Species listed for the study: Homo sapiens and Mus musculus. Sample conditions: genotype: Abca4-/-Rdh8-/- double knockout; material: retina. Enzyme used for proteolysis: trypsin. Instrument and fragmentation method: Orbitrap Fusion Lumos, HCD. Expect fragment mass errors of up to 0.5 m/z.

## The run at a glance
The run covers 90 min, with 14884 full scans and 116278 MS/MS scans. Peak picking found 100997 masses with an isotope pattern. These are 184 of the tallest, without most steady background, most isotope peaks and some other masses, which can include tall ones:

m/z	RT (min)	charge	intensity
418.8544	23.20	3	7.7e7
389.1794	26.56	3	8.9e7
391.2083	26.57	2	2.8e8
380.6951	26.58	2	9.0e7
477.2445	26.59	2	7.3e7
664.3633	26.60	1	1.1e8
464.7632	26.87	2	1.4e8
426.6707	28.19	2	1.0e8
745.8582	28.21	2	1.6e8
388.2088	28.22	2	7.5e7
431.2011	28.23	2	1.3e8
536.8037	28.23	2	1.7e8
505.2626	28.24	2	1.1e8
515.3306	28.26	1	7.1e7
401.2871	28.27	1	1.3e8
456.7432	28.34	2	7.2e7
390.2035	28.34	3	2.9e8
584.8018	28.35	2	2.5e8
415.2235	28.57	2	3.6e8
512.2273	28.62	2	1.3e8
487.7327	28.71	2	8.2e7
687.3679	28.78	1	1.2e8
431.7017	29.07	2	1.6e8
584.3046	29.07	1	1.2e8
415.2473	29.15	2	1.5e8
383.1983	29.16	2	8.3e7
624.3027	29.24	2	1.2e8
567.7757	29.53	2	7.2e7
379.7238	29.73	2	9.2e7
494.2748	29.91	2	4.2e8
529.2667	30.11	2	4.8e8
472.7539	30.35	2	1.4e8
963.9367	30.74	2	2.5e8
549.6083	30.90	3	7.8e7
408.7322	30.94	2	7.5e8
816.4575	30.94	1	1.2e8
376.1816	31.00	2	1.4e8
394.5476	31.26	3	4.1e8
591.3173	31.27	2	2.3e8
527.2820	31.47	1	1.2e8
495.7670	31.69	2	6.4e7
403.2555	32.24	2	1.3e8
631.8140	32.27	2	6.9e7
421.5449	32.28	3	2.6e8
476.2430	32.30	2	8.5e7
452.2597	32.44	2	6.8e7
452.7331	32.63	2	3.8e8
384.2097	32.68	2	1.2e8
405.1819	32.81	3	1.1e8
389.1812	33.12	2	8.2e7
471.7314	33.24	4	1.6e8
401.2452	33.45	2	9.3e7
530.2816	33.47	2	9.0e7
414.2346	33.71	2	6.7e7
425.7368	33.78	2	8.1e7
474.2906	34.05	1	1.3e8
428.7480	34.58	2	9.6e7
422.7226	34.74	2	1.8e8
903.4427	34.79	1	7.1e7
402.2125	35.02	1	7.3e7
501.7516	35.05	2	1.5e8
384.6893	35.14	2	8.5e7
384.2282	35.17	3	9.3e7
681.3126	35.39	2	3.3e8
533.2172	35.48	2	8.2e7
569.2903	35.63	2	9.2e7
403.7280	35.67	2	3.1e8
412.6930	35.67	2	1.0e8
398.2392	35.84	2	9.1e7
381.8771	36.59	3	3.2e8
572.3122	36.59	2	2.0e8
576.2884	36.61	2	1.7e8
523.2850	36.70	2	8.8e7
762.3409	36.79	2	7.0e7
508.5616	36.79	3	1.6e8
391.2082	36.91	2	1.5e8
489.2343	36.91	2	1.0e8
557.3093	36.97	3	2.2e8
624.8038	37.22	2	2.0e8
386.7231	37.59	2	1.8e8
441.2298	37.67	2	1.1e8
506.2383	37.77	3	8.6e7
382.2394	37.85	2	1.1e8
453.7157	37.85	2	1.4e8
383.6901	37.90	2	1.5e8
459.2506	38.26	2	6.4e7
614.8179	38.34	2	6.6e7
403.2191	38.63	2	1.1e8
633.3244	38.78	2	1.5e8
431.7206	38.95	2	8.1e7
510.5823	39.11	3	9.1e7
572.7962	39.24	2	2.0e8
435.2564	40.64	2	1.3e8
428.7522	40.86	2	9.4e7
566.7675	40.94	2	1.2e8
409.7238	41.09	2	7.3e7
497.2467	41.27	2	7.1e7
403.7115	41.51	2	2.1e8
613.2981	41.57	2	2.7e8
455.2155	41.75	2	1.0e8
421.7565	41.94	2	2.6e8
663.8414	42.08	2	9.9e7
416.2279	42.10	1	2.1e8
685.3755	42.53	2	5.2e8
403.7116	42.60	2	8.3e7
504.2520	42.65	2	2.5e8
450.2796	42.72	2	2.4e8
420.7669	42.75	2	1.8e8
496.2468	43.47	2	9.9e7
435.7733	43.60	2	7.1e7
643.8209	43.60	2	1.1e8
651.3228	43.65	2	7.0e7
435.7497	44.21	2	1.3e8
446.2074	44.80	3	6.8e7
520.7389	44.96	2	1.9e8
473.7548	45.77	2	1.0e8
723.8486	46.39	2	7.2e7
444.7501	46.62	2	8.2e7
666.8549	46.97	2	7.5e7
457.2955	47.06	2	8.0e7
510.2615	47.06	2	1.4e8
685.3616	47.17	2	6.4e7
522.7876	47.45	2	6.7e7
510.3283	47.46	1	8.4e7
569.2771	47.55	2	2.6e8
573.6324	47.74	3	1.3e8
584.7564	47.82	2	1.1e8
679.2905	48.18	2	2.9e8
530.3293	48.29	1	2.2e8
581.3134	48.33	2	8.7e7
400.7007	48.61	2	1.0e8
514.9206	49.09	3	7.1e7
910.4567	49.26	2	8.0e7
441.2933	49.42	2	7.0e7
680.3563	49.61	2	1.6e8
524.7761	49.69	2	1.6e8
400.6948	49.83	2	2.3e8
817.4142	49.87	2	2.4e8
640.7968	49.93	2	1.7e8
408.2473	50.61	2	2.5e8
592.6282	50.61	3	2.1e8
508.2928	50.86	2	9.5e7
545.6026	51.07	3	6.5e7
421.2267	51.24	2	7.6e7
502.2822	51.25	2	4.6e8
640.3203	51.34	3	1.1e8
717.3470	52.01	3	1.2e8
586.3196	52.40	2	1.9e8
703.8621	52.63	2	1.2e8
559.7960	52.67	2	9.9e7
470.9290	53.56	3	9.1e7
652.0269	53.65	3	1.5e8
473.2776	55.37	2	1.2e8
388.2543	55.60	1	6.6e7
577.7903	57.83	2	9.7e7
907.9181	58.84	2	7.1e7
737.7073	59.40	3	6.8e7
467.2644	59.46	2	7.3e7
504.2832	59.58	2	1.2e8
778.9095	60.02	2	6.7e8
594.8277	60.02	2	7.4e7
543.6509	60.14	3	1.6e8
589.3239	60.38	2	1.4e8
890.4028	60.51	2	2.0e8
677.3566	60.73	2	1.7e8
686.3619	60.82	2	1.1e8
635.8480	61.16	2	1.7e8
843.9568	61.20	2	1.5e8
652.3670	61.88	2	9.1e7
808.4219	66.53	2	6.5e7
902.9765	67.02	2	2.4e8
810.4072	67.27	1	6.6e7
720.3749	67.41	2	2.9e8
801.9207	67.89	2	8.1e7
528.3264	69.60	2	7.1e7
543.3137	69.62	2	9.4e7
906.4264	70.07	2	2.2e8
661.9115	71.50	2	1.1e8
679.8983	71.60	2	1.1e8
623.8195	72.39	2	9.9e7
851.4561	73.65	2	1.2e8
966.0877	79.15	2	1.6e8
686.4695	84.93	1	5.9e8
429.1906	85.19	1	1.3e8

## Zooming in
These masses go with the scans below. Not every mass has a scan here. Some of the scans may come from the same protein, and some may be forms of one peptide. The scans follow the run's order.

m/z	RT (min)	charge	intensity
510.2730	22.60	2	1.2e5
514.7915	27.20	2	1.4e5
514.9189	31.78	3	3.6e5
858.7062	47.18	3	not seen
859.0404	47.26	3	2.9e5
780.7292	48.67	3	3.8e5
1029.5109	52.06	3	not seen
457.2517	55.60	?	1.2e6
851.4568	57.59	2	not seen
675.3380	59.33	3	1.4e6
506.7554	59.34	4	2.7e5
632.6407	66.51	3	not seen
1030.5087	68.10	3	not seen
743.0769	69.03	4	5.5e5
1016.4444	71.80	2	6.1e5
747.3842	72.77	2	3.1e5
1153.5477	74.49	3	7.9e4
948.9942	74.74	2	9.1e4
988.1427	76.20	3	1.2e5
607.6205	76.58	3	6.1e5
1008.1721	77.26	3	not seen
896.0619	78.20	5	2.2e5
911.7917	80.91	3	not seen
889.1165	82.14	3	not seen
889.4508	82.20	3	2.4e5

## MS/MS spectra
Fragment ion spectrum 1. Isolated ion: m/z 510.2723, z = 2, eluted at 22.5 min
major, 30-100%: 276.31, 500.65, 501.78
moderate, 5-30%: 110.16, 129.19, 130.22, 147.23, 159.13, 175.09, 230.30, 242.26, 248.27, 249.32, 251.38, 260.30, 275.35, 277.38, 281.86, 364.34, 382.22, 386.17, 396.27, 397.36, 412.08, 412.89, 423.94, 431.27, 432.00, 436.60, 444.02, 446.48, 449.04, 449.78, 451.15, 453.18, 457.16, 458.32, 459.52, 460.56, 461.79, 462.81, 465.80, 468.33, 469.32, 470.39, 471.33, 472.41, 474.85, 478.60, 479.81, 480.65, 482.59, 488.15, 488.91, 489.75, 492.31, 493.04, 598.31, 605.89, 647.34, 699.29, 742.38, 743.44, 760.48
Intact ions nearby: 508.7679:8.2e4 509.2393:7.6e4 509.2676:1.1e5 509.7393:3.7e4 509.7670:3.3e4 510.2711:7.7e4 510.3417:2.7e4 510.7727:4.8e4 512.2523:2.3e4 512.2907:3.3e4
Assignment: ASTLKDEQK (confident)
Fragment matches: 147.23 (y1), 159.13 (b2), 242.26 (b3-18), 260.30 (b3 or y4^2), 275.35 (y2), 386.17 (y3-18), 431.27 (y7^2), 474.85 (y8^2), 598.31 (b6-18), 647.34 (y5), 742.38 (y6-18), 760.48 (y6)

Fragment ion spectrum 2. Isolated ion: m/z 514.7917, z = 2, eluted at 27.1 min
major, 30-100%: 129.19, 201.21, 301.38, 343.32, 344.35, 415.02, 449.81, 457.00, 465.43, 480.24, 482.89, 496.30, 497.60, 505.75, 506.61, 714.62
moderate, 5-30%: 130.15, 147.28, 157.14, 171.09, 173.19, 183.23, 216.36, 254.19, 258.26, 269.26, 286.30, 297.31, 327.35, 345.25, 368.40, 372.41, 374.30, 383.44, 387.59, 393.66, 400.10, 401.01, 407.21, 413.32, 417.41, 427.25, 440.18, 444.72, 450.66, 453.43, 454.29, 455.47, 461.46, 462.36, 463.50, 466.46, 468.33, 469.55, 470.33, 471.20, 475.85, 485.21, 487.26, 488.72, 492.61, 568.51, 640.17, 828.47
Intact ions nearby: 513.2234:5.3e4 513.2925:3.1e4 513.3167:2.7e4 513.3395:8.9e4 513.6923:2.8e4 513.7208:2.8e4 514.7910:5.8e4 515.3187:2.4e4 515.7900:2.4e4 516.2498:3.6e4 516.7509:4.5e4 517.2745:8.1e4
Assignment: VTNPNEVKK (confident)
Fragment matches: 129.19 (y1-18), 147.28 (y1), 173.19 (a2), 183.23 (b2-18), 201.21 (b2), 374.30 (y3), 415.02 (y7^2), 465.43 (y8^2), 505.75 (precursor-18^2), 714.62 (y6), 828.47 (y7)

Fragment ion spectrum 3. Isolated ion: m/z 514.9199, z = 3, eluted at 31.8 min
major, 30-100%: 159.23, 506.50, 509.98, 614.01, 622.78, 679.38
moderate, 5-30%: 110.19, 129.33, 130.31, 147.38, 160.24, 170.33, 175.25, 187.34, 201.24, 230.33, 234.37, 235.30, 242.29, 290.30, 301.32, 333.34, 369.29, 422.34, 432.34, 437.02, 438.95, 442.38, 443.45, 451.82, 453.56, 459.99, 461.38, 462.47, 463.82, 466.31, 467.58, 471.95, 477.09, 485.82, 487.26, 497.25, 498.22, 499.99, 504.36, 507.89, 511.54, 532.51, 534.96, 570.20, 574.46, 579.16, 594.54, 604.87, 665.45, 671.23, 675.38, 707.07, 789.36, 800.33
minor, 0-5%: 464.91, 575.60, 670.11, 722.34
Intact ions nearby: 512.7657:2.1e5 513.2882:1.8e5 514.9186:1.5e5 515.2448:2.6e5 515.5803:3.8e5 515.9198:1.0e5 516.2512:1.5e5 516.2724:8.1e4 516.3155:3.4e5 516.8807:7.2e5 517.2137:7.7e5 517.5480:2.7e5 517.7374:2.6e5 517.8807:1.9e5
Assignment: SVISSADAHGGPTESK (confident)
Fragment matches: 110.19 (H immonium), 147.38 (y1), 159.23 (a2), 187.34 (b2), 234.37 (y2), 369.29 (b4-18), 442.38 (y9^2), 499.99 (y10^2), 579.16 (y12^2), 622.78 (y13^2), 675.38 (y7)

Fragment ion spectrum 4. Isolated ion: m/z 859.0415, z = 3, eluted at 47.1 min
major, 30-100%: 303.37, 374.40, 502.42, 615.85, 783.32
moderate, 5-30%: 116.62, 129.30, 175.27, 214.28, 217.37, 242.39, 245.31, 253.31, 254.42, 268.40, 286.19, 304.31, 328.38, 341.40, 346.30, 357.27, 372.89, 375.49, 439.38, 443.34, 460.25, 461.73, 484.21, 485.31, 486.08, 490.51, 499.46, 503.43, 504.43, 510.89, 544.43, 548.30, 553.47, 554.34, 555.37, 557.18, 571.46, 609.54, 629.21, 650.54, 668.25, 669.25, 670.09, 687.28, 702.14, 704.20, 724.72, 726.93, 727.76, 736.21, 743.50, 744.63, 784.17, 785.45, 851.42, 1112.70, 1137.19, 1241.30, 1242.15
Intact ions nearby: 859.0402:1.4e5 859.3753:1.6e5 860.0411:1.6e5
Assignment: RPSPDDDLTDEDNDDMQLQAQR as its M+1 isotope (fairly confident)
Fragment matches: 129.30 (a1), 175.27 (y1), 303.37 (y2), 341.40 (b3), 357.27 (y3-17), 374.40 (y3), 375.49 (y3 M+1), 499.46 (b9^2), 502.42 (y4), 503.43 (y4 M+1), 553.47 (b5), 557.18 (b10^2), 650.54 (b6-18), 670.09 (b12-18^2), 726.93 (b13-18^2), 736.21 (b13^2), 743.50 (y6), 783.32 (b7), 784.17 (b7 M+1), 1112.70 (b10)

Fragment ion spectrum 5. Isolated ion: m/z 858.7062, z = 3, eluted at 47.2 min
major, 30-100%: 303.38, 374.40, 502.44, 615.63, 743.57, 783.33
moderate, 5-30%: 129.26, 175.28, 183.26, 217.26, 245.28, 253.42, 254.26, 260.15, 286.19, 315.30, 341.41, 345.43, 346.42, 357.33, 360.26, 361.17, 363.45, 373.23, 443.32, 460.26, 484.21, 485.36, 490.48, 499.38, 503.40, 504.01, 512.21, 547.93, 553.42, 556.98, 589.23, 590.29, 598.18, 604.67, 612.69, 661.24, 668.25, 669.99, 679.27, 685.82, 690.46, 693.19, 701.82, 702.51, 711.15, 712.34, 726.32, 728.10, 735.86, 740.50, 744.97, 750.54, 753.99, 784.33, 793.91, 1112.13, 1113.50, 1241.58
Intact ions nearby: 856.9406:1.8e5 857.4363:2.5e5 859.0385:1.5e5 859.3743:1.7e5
Assignment: RPSPDDDLTDEDNDDMQLQAQR (confident)
Fragment matches: 129.26 (a1), 175.28 (y1), 254.26 (b2), 303.38 (y2), 341.41 (b3), 357.33 (y3-17), 374.40 (y3), 485.36 (y4-17), 499.38 (b9^2), 502.44 (y4), 503.40 (y4 M+1), 553.42 (b5), 556.98 (b10^2), 612.69 (b11-18^2), 615.63 (y5), 668.25 (b6), 669.99 (b12-18^2), 679.27 (b12^2), 735.86 (b13^2), 743.57 (y6), 783.33 (b7), 784.33 (b7 M+1), 1241.58 (b11)

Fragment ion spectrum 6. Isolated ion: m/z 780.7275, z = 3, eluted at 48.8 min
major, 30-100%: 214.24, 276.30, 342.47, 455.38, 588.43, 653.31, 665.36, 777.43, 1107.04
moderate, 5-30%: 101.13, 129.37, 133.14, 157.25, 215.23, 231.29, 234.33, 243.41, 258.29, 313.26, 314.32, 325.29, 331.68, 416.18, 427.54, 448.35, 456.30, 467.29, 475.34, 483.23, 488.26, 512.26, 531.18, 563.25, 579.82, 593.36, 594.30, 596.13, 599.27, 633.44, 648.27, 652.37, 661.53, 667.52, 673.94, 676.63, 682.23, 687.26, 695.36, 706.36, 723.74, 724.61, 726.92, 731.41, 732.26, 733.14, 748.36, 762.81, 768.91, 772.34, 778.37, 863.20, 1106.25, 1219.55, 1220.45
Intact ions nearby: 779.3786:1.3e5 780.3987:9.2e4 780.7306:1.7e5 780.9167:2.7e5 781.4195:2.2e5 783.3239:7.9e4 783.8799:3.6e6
Assignment: LAQIHIQQQDQC(+57.02)VAITEESK as its M+1 isotope (fairly confident)
Fragment matches: 157.25 (a2 or b3^2), 234.33 (y2), 313.26 (b3), 563.25 (b5), 588.43 (b10^2), 593.36 (y5), 594.30 (y5 M+1), 652.37 (b11^2), 706.36 (y6), 777.43 (y7), 778.37 (y7 M+1)

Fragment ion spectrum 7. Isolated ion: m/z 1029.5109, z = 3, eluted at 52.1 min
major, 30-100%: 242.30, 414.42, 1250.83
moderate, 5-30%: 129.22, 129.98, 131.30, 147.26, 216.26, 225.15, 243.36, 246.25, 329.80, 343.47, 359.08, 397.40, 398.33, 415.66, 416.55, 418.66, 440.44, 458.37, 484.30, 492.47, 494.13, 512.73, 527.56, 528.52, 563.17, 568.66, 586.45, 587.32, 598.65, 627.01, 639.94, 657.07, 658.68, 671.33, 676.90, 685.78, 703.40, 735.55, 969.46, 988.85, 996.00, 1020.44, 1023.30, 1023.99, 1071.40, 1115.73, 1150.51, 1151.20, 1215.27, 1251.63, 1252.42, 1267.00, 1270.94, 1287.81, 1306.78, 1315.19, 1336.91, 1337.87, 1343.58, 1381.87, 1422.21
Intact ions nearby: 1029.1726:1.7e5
Assignment: LQTDQAEASKPTWGTQGDFSTTHALPAVK as its M+1 isotope (tentative); alternatively LQTDQ(+0.98)AEASKPTWGTQGDFSTTHALPAVK (doubtful); alternatively LQTDQAEASKPTWGTQ(+0.98)GDFSTTHALPAVK (doubtful)
Fragment matches (first sequence): 129.22 (y1-18), 147.26 (y1), 242.30 (b2), 246.25 (y2), 343.47 (b3), 397.40 (y4-17), 414.42 (y4), 440.44 (b4-18), 458.37 (b4), 527.56 (y5), 528.52 (y5 M+1), 586.45 (b5), 598.65 (y6), 639.94 (y18^3), 735.55 (y7), 1215.27 (y23^2), 1250.83 (y24^2), 1336.91 (b25^2)

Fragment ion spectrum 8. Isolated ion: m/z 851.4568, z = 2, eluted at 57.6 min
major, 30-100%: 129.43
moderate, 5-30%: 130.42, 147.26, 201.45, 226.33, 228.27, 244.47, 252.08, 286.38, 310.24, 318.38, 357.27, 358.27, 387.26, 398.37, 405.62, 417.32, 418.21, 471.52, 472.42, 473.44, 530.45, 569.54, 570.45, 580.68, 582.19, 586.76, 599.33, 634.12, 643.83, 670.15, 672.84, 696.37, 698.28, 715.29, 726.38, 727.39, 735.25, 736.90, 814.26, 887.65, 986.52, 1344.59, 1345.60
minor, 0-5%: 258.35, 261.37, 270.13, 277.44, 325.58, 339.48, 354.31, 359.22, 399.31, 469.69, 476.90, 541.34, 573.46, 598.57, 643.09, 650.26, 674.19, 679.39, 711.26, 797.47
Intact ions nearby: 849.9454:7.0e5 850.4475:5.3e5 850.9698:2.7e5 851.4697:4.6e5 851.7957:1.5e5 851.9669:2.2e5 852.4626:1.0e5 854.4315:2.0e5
Assignment: VKEDENVPFLLVGNK as its M+1 isotope (leaning); alternatively VKEDEN(+0.98)VPFLLVGNK (doubtful)
Fragment matches (first sequence): 147.26 (y1), 228.27 (b2), 261.37 (y2), 318.38 (y3), 357.27 (b3), 417.32 (y4), 418.21 (y4 M+1), 530.45 (y5), 573.46 (a5), 634.12 (b11-18^2), 672.84 (y12^2), 698.28 (b6-17), 715.29 (b6), 797.47 (b7-17), 887.65 (y8)

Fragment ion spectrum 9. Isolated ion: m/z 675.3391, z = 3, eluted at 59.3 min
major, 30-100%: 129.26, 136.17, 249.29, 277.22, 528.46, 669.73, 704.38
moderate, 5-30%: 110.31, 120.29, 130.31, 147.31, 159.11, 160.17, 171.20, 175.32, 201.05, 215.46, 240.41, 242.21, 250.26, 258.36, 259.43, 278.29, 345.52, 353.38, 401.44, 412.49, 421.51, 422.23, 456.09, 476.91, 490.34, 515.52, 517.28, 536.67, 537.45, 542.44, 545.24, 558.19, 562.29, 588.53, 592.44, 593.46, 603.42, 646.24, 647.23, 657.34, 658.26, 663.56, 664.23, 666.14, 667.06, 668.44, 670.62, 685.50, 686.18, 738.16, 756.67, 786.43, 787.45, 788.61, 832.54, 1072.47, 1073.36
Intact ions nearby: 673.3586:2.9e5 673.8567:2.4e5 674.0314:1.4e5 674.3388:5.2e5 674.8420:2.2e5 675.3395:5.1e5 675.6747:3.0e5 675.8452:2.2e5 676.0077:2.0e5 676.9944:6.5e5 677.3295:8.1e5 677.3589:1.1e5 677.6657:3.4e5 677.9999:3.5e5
Assignment: KEEYYEVLEHTSDILR (confident)
Fragment matches: 110.31 (H immonium), 136.17 (Y immonium), 175.32 (y1), 258.36 (b2), 401.44 (y3), 542.44 (y9^2), 603.42 (y5), 669.73 (precursor-18^3), 704.38 (y6), 738.16 (y12^2)

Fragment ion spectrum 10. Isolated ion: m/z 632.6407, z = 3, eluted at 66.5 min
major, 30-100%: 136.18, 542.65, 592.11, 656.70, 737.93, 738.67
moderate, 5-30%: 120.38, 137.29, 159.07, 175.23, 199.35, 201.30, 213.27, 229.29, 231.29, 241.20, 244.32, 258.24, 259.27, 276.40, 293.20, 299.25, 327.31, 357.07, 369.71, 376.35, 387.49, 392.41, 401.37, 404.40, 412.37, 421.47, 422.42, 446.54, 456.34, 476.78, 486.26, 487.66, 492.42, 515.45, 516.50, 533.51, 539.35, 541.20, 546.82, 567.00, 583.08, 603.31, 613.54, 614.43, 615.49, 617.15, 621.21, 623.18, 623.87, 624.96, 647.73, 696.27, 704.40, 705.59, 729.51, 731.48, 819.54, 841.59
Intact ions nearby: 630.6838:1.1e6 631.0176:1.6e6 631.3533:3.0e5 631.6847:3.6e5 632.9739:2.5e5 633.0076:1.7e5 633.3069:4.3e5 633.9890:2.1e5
Relative to scan 9, this peptide measures about 128.10 Da lighter. The peaks in common include that scan's y1, y3, y5, y6, y9^2 and y12^2.
Assignment: EEYYEVLEHTSDILR (confident)
Fragment matches: 136.18 (Y immonium), 175.23 (y1), 231.29 (a2), 241.20 (b2-18), 259.27 (b2), 401.37 (y3), 421.47 (y7^2), 476.78 (y8-18^2), 516.50 (y4), 542.65 (y9^2), 592.11 (y10^2), 603.31 (y5), 647.73 (b10^2 or y11-18^2), 656.70 (y11^2), 696.27 (b5-18), 704.40 (y6), 705.59 (y6 M+1), 737.93 (y12^2), 819.54 (y13^2), 841.59 (y7)

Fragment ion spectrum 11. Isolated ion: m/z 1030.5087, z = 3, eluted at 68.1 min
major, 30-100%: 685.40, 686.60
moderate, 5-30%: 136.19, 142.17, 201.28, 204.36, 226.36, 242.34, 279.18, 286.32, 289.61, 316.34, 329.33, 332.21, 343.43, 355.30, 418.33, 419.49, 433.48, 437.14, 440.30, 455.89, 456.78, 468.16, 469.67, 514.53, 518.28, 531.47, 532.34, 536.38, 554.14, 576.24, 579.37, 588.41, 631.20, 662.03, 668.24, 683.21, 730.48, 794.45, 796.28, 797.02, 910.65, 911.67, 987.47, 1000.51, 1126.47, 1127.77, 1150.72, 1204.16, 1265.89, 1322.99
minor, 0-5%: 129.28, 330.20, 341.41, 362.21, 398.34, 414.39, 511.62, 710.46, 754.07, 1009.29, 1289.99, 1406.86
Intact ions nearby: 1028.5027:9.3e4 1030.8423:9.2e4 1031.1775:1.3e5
Assignment: KAEPQELLQLDGYTVDYTDPQPGLEGGR (confident)
Fragment matches: 136.19 (Y immonium), 329.33 (b3), 343.43 (y7^2), 418.33 (y4), 531.47 (y5), 536.38 (b5-18), 554.14 (b5), 576.24 (b10^2), 588.41 (y6), 662.03 (b12^2), 683.21 (b6), 685.40 (y7), 686.60 (y7 M+1), 910.65 (y9), 911.67 (y9 M+1), 1126.47 (y11), 1150.72 (b10), 1204.16 (y22^2), 1265.89 (b11)

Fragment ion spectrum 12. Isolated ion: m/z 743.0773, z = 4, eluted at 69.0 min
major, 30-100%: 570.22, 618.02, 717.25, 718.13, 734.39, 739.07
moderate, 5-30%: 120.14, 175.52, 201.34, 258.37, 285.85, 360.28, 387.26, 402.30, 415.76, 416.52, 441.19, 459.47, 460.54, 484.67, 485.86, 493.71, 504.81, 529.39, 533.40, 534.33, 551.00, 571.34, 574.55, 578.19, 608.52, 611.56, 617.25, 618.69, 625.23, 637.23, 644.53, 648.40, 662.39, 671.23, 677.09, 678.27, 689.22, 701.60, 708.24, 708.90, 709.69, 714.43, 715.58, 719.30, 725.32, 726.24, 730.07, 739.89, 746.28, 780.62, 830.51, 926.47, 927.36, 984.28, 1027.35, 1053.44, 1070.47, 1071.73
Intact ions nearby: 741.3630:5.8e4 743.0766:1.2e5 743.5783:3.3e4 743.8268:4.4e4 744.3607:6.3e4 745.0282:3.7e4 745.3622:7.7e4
Assignment: HGMDEFISSNPC(+57.02)N(+0.98)FDHASLFEMVQR (tentative); alternatively HGMDEFISSNPC(+57.02)NFDHASLFEMVQR as its M+1 isotope (doubtful); alternatively HGMDEFISSN(+0.98)PC(+57.02)NFDHASLFEMVQR (doubtful)
Fragment matches (first sequence): 120.14 (F immonium), 285.85 (b5^2), 402.30 (y3), 415.76 (b7^2), 441.19 (b4), 459.47 (b8^2), 533.40 (y4), 570.22 (b5), 608.52 (b11^2), 618.02 (y15^3), 662.39 (y5), 717.25 (b6), 718.13 (b6 M+1), 830.51 (b7), 926.47 (y15^2), 1027.35 (y17^2), 1070.47 (y18^2)

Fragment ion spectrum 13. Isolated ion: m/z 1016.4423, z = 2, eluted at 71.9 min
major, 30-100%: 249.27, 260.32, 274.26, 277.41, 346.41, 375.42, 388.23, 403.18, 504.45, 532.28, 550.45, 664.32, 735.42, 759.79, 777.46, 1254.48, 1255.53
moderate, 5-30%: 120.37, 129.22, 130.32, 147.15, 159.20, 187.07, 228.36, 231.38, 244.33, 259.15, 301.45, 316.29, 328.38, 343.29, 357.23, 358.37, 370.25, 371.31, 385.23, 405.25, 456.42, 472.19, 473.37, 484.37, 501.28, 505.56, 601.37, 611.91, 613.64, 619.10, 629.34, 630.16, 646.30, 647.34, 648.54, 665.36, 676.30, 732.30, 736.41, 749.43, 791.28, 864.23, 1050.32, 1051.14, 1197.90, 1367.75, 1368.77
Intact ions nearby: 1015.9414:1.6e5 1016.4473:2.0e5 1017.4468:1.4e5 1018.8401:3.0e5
Assignment: EFSGENLGFWEAC(+57.02)EDLK as its M+1 isotope (tentative); alternatively EFSGEN(+0.98)LGFWEAC(+57.02)EDLK (tentative)
Fragment matches (first sequence): 120.37 (F immonium), 129.22 (y1-18), 147.15 (y1), 159.20 (W immonium), 249.27 (a2), 259.15 (b2-18), 260.32 (y2), 277.41 (b2), 357.23 (y3-18), 375.42 (y3), 403.18 (b4-18), 504.45 (y4), 505.56 (y4 M+1), 532.28 (b5-18), 550.45 (b5), 646.30 (b6-18 or y5-18), 647.34 (b6-17 or y5-17), 664.32 (y5 or b6), 735.42 (y6), 736.41 (y6 M+1), 749.43 (a7), 777.46 (b7), 864.23 (y7), 1050.32 (y8), 1051.14 (y8 M+1), 1254.48 (y10), 1367.75 (y11 or b12)

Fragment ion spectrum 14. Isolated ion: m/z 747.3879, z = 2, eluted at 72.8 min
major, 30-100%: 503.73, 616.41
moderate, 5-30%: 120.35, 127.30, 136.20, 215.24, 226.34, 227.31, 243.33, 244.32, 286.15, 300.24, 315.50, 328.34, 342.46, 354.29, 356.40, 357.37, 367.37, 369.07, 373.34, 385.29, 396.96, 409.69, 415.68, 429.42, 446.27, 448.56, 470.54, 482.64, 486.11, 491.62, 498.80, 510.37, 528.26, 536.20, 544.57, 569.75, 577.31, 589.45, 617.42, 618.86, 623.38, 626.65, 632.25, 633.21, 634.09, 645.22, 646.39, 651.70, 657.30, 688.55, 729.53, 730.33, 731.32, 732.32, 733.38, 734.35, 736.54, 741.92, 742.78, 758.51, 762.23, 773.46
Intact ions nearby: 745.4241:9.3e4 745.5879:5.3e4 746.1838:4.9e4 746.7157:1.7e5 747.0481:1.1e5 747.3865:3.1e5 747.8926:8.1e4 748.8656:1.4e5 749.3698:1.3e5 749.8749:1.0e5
Assignment: LEVWETLLTSM(+15.99)R (confident)
Fragment matches: 215.24 (a2), 243.33 (b2), 342.46 (b3), 510.37 (y4 or b4-18), 528.26 (b4), 623.38 (y5), 626.65 (y10^2), 657.30 (b5), 736.54 (y6), 758.51 (b6)

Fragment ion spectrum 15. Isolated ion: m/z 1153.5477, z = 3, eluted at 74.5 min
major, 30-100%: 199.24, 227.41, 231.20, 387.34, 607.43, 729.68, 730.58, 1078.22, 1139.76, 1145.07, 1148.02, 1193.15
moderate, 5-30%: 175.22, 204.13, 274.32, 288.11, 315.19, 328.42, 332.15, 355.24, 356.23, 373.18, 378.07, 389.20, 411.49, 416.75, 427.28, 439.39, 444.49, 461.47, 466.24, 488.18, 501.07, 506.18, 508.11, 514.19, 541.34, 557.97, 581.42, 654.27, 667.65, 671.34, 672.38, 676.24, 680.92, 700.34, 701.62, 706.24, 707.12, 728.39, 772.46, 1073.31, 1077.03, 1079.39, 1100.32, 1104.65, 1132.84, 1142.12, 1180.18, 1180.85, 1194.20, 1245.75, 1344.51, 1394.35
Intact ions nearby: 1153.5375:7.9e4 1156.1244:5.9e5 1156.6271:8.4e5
Assignment: LITETNC(+57.02)QLWVVEEQGVSQIDGDFDDYKR as its M+1 isotope (leaning)
Fragment matches: 175.22 (y1), 199.24 (a2), 227.41 (b2), 328.42 (b3), 439.39 (b4-18), 466.24 (y3), 581.42 (y4), 672.38 (b6), 729.68 (b12^2 or y12^2), 1078.22 (y27^3), 1100.32 (y19^2), 1193.15 (y20^2)

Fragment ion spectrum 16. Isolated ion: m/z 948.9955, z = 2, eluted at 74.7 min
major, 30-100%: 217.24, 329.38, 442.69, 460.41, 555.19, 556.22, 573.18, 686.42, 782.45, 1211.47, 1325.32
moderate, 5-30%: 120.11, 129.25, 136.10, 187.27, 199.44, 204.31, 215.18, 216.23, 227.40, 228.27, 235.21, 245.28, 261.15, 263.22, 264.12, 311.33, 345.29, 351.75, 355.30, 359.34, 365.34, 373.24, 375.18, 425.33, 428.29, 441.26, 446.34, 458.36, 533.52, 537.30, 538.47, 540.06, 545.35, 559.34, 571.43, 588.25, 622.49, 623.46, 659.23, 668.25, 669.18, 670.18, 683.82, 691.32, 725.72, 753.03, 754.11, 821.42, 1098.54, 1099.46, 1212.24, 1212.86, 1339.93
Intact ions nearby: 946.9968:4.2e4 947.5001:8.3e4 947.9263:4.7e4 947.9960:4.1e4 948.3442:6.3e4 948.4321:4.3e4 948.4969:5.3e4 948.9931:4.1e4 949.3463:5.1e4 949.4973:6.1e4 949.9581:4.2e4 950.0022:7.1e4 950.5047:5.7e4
Assignment: MINTLILNYC(+57.02)QC(+57.02)LLK (confident)
Fragment matches: 129.25 (y1-18), 136.10 (Y immonium), 217.24 (a2), 245.28 (b2), 355.30 (y3-18), 359.34 (b3), 373.24 (y3), 460.41 (b4), 533.52 (y4), 545.35 (a5), 555.19 (b5-18), 573.18 (b5), 686.42 (b6), 782.45 (b7-17), 821.42 (y6), 1098.54 (y8), 1099.46 (y8 M+1), 1211.47 (y9)

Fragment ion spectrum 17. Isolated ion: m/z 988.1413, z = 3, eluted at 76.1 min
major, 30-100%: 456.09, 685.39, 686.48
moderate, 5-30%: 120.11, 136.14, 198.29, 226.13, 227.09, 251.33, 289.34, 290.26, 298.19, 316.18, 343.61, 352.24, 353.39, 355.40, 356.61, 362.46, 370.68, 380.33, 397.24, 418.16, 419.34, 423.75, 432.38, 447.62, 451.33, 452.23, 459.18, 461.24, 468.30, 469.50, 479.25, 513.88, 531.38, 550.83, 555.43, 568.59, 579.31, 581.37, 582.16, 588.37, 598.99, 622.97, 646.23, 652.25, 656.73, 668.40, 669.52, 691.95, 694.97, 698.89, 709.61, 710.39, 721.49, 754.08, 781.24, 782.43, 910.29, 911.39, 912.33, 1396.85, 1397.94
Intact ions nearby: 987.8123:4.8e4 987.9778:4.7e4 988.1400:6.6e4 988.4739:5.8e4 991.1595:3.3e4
Assignment: AEPQELLQLDGYTVDYTDPQPGLEGGR as its M+1 isotope (tentative); alternatively AEPQELLQLDGYTVDYTDPQ(+0.98)PGLEGGR (doubtful)
Fragment matches (first sequence): 136.14 (Y immonium), 289.34 (y3), 298.19 (b3), 418.16 (y4), 456.09 (y9^2), 531.38 (y5), 555.43 (b5), 588.37 (y6), 668.40 (b6), 669.52 (b6 M+1), 685.39 (y7), 686.48 (y7 M+1), 781.24 (b7), 910.29 (y9), 911.39 (y9 M+1)

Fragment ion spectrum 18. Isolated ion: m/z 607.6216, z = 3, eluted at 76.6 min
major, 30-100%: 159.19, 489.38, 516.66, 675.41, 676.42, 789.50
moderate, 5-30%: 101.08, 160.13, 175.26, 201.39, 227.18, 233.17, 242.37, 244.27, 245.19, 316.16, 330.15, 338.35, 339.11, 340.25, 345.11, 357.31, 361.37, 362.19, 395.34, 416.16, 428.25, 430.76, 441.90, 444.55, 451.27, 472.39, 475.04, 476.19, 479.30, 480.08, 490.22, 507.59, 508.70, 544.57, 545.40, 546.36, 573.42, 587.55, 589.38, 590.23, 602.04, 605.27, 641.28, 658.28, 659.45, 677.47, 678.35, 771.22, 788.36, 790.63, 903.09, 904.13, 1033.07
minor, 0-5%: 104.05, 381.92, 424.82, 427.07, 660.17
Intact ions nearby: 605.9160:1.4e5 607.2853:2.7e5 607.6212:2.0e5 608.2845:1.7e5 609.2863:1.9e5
Assignment: MTDQEAIQDLWQWR as its M+1 isotope (fairly confident); alternatively (+42.01)-MAEAASGAGGTSLEGERGK (doubtful)
Fragment matches (first sequence): 159.19 (W immonium), 175.26 (y1), 233.17 (b2), 330.15 (b3-18), 338.35 (y4^2), 361.37 (y2), 395.34 (b7^2), 472.39 (y3-17), 489.38 (y3), 490.22 (y3 M+1), 516.66 (y7^2 or b9^2), 605.27 (b5), 675.41 (y4), 789.50 (b7), 790.63 (b7 M+1)

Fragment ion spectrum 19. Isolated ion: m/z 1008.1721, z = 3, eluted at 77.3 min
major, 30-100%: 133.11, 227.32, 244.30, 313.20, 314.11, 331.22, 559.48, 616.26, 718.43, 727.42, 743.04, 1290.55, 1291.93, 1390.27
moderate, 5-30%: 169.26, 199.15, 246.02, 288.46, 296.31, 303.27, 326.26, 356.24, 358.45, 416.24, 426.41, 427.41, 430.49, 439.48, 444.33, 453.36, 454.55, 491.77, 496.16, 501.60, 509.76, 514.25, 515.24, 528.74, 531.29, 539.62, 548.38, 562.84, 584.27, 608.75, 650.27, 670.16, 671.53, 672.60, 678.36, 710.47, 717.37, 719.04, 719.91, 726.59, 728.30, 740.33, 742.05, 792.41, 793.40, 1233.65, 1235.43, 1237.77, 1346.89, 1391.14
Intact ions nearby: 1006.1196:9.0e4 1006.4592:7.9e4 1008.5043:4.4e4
Assignment: DQSLSSNSILLVSELPEDGFTEEDIRK as its M+1 isotope (tentative); alternatively DQSLSSN(+0.98)SILLVSELPEDGFTEEDIRK (doubtful)
Fragment matches (first sequence): 244.30 (b2), 303.27 (y2), 313.20 (b3-18), 331.22 (b3), 416.24 (y3 or a4), 444.33 (b4), 514.25 (b5-17 or y4-17), 531.29 (b5 or y4), 670.16 (y11^2), 718.43 (y12^2)

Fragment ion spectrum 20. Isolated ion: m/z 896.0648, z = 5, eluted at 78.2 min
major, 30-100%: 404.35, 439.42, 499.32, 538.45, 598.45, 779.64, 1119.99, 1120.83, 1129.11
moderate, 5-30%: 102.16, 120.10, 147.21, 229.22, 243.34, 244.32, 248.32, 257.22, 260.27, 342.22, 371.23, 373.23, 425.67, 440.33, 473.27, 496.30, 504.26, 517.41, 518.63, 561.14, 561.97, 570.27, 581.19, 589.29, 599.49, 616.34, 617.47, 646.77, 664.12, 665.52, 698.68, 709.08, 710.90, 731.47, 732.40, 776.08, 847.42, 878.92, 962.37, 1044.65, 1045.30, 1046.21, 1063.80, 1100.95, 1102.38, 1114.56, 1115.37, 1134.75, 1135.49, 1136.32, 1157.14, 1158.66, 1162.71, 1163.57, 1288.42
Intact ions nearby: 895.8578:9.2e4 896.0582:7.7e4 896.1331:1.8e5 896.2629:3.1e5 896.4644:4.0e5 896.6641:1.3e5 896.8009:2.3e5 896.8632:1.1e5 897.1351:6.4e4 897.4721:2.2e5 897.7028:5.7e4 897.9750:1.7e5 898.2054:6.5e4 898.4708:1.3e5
Assignment: LGEHNIDVLEGNEQFINAAKIITHPNFNGNTLDN(+0.98)DIMLIK (leaning); alternatively LGEHNIDVLEGNEQFINAAKIITHPNFNGNTLDNDIMLIK as its M+1 isotope (doubtful)
Fragment matches (first sequence): 120.10 (F immonium), 147.21 (y1), 260.27 (y2), 373.23 (y3), 496.30 (b9^2), 504.26 (y4), 538.45 (y9^2), 561.14 (b10^2), 589.29 (b11^2 or y10^2), 617.47 (y5), 710.90 (b13^2), 731.47 (y13^2), 779.64 (b7), 847.42 (y7), 962.37 (y8 or b17^2), 1100.95 (y29^3 or b30^3), 1119.99 (y30^3), 1158.66 (y10-18)

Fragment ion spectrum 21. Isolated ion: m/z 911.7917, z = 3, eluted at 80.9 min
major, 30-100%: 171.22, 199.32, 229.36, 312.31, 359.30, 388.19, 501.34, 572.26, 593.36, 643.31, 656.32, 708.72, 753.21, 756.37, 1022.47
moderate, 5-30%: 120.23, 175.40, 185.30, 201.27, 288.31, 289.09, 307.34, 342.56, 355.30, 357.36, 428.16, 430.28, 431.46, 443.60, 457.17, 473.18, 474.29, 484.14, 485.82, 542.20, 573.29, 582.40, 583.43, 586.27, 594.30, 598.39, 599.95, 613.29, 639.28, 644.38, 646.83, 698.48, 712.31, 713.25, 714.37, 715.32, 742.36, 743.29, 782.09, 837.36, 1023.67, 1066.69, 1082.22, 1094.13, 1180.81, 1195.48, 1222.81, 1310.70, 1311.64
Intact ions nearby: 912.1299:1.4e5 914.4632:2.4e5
Assignment: VVLDGEEVQIDILDTAGQ(+0.98)EDYAAIR (leaning); alternatively VVLDGEEVQ(+0.98)IDILDTAGQEDYAAIR (doubtful); alternatively VVLDGEEVQIDILDTAGQEDYAAIR as its M+1 isotope (doubtful)
Fragment matches (first sequence): 171.22 (a2), 175.40 (y1), 199.32 (b2), 288.31 (y2), 312.31 (b3), 359.30 (y3), 430.28 (y4), 484.14 (y8^2 or b5), 593.36 (y5), 594.30 (y5 M+1), 598.39 (y11^2), 613.29 (b6), 646.83 (y12-18^2 or b12-18^2), 708.72 (y6), 712.31 (y13^2 or b13^2), 742.36 (b7), 743.29 (b7 M+1), 837.36 (y7), 1195.48 (y11), 1310.70 (y12 or b12)

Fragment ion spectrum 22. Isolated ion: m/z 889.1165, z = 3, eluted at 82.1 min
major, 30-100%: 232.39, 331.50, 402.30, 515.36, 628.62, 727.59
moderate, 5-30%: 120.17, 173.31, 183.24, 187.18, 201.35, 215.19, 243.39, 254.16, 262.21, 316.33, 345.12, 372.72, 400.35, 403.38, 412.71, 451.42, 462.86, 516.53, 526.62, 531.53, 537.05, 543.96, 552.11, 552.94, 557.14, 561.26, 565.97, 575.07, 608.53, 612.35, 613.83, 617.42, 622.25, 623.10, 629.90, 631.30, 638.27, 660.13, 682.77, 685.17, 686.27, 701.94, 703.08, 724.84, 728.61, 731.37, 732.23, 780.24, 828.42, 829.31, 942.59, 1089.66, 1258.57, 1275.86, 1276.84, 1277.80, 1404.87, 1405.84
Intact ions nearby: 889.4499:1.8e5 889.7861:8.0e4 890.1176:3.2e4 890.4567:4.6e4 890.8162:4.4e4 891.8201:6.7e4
Assignment: VTAQSTNSEETIEGEFNTVLLAVGR (confident)
Fragment matches: 120.17 (F immonium), 173.31 (a2), 183.24 (b2-18), 201.35 (b2), 215.19 (y2-17), 232.39 (y2), 331.50 (y3), 400.35 (b4), 402.30 (y4), 403.38 (y4 M+1), 515.36 (y5), 516.53 (y5 M+1), 628.62 (y6), 631.30 (b12^2), 703.08 (y13^2), 727.59 (y7), 728.61 (y7 M+1), 828.42 (y8), 942.59 (y9), 1089.66 (y10), 1275.86 (y12), 1276.84 (y12 M+1), 1404.87 (y13), 1405.84 (y13 M+1)

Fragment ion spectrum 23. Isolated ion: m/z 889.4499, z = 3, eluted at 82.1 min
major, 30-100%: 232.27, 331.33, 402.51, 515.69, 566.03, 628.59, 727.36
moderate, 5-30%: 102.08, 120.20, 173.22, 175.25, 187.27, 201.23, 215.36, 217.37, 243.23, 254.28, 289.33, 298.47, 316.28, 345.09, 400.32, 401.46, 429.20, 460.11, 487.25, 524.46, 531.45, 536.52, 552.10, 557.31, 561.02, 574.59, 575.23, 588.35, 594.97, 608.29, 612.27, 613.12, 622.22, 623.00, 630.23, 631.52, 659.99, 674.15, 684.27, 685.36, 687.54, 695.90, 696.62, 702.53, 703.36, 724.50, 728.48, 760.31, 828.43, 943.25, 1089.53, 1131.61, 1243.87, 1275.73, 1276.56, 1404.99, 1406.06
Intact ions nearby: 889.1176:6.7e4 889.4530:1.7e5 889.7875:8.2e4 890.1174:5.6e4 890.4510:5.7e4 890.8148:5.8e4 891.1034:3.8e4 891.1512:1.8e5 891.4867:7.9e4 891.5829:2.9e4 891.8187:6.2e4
Assignment: VTAQSTNSEETIEGEFNTVLLAVGR as its M+1 isotope (leaning); alternatively VTAQSTN(+0.98)SEETIEGEFNTVLLAVGR (doubtful)
Fragment matches (first sequence): 120.20 (F immonium), 173.22 (a2), 175.25 (y1), 201.23 (b2), 232.27 (y2), 254.28 (b3-18), 331.33 (y3), 400.32 (b4), 402.51 (y4), 487.25 (b5), 515.69 (y5), 524.46 (b10^2), 588.35 (b6), 628.59 (y6), 631.52 (b12^2), 695.90 (b13^2), 702.53 (b7), 703.36 (b7 M+1), 724.50 (b14^2), 727.36 (y7), 728.48 (y7 M+1), 828.43 (y8), 1131.61 (b11-17), 1275.73 (y12), 1276.56 (y12 M+1), 1404.99 (y13), 1406.06 (y13 M+1)

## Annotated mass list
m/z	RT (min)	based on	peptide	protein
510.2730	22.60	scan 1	ASTLKDEQK	Trappc11
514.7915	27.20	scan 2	VTNPNEVKK	Rgs9
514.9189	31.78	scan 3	SVISSADAHGGPTESK	Znf638
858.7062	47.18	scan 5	RPSPDDDLTDEDNDDMQLQAQR	Nedd4
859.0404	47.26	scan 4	RPSPDDDLTDEDNDDMQLQAQR as its M+1 isotope	Nedd4
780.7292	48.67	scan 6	LAQIHIQQQDQC(+57.02)VAITEESK as its M+1 isotope	Dctn3
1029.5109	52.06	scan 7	LQTDQAEASKPTWGTQGDFSTTHALPAVK as its M+1 isotope (modification uncertain)	Cadps
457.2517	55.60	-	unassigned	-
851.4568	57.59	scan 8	VKEDENVPFLLVGNK as its M+1 isotope (uncertain)	Rala
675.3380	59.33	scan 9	KEEYYEVLEHTSDILR	Aipl1
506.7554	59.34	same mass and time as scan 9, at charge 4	KEEYYEVLEHTSDILR	Aipl1
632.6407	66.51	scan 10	EEYYEVLEHTSDILR	Aipl1
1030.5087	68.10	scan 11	KAEPQELLQLDGYTVDYTDPQPGLEGGR	Cadps
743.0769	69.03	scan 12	HGMDEFISSNPC(+57.02)N(+0.98)FDHASLFEMVQR (modification uncertain)	Cadps
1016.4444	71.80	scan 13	EFSGENLGFWEAC(+57.02)EDLK as its M+1 isotope (uncertain)	Rgs9
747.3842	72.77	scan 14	LEVWETLLTSM(+15.99)R	Aipl1
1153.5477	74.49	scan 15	LITETNC(+57.02)QLWVVEEQGVSQIDGDFDDYKR as its M+1 isotope (uncertain)	Abcf1, if the peptide is right
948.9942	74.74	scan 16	MINTLILNYC(+57.02)QC(+57.02)LLK	Aipl1
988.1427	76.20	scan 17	AEPQELLQLDGYTVDYTDPQPGLEGGR as its M+1 isotope (only a guess)	Cadps, if the peptide is right
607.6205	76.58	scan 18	MTDQEAIQDLWQWR as its M+1 isotope	Npm1
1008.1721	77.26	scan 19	DQSLSSNSILLVSELPEDGFTEEDIRK as its M+1 isotope (uncertain)	Znf638, if the peptide is right
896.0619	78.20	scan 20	LGEHNIDVLEGNEQFINAAKIITHPNFNGNTLDN(+0.98)DIMLIK (uncertain)	Trypsin (P00761) of Sus scrofa, a contaminant, if the peptide is right
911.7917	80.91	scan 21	VVLDGEEVQIDILDTAGQ(+0.98)EDYAAIR (modification uncertain)	Rala (or a close relative)
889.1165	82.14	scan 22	VTAQSTNSEETIEGEFNTVLLAVGR	Txnrd1
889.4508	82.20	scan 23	VTAQSTNSEETIEGEFNTVLLAVGR as its M+1 isotope (modification uncertain)	Txnrd1

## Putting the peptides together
- Scans 2 and 13: 2 peptides of Regulator of G-protein signaling 9 (Rgs9, O54828). These scans cover residues 208-216 and 320-336 of its 675 residues.
- Scans 7, 11 and 12: 3 peptides of Calcium-dependent secretion activator 1 (Cadps, Q80TJ1). These scans cover residues 429-457, 561-588 and 665-689 of its 1355 residues. Scan 17 may belong here too.
- Scans 8 and 21: 2 peptides of Ras-related protein Ral-A (Rala, P63321). These scans cover residues 55-79 and 114-128 of its 206 residues. 1 of the peptides could also come from a close relative.
- Scans 9, 10, 14 and 16: 4 peptides of Aryl-hydrocarbon-interacting protein-like 1 (Aipl1, Q924K1). These scans cover residues 69-80 and 228-258 of its 328 residues.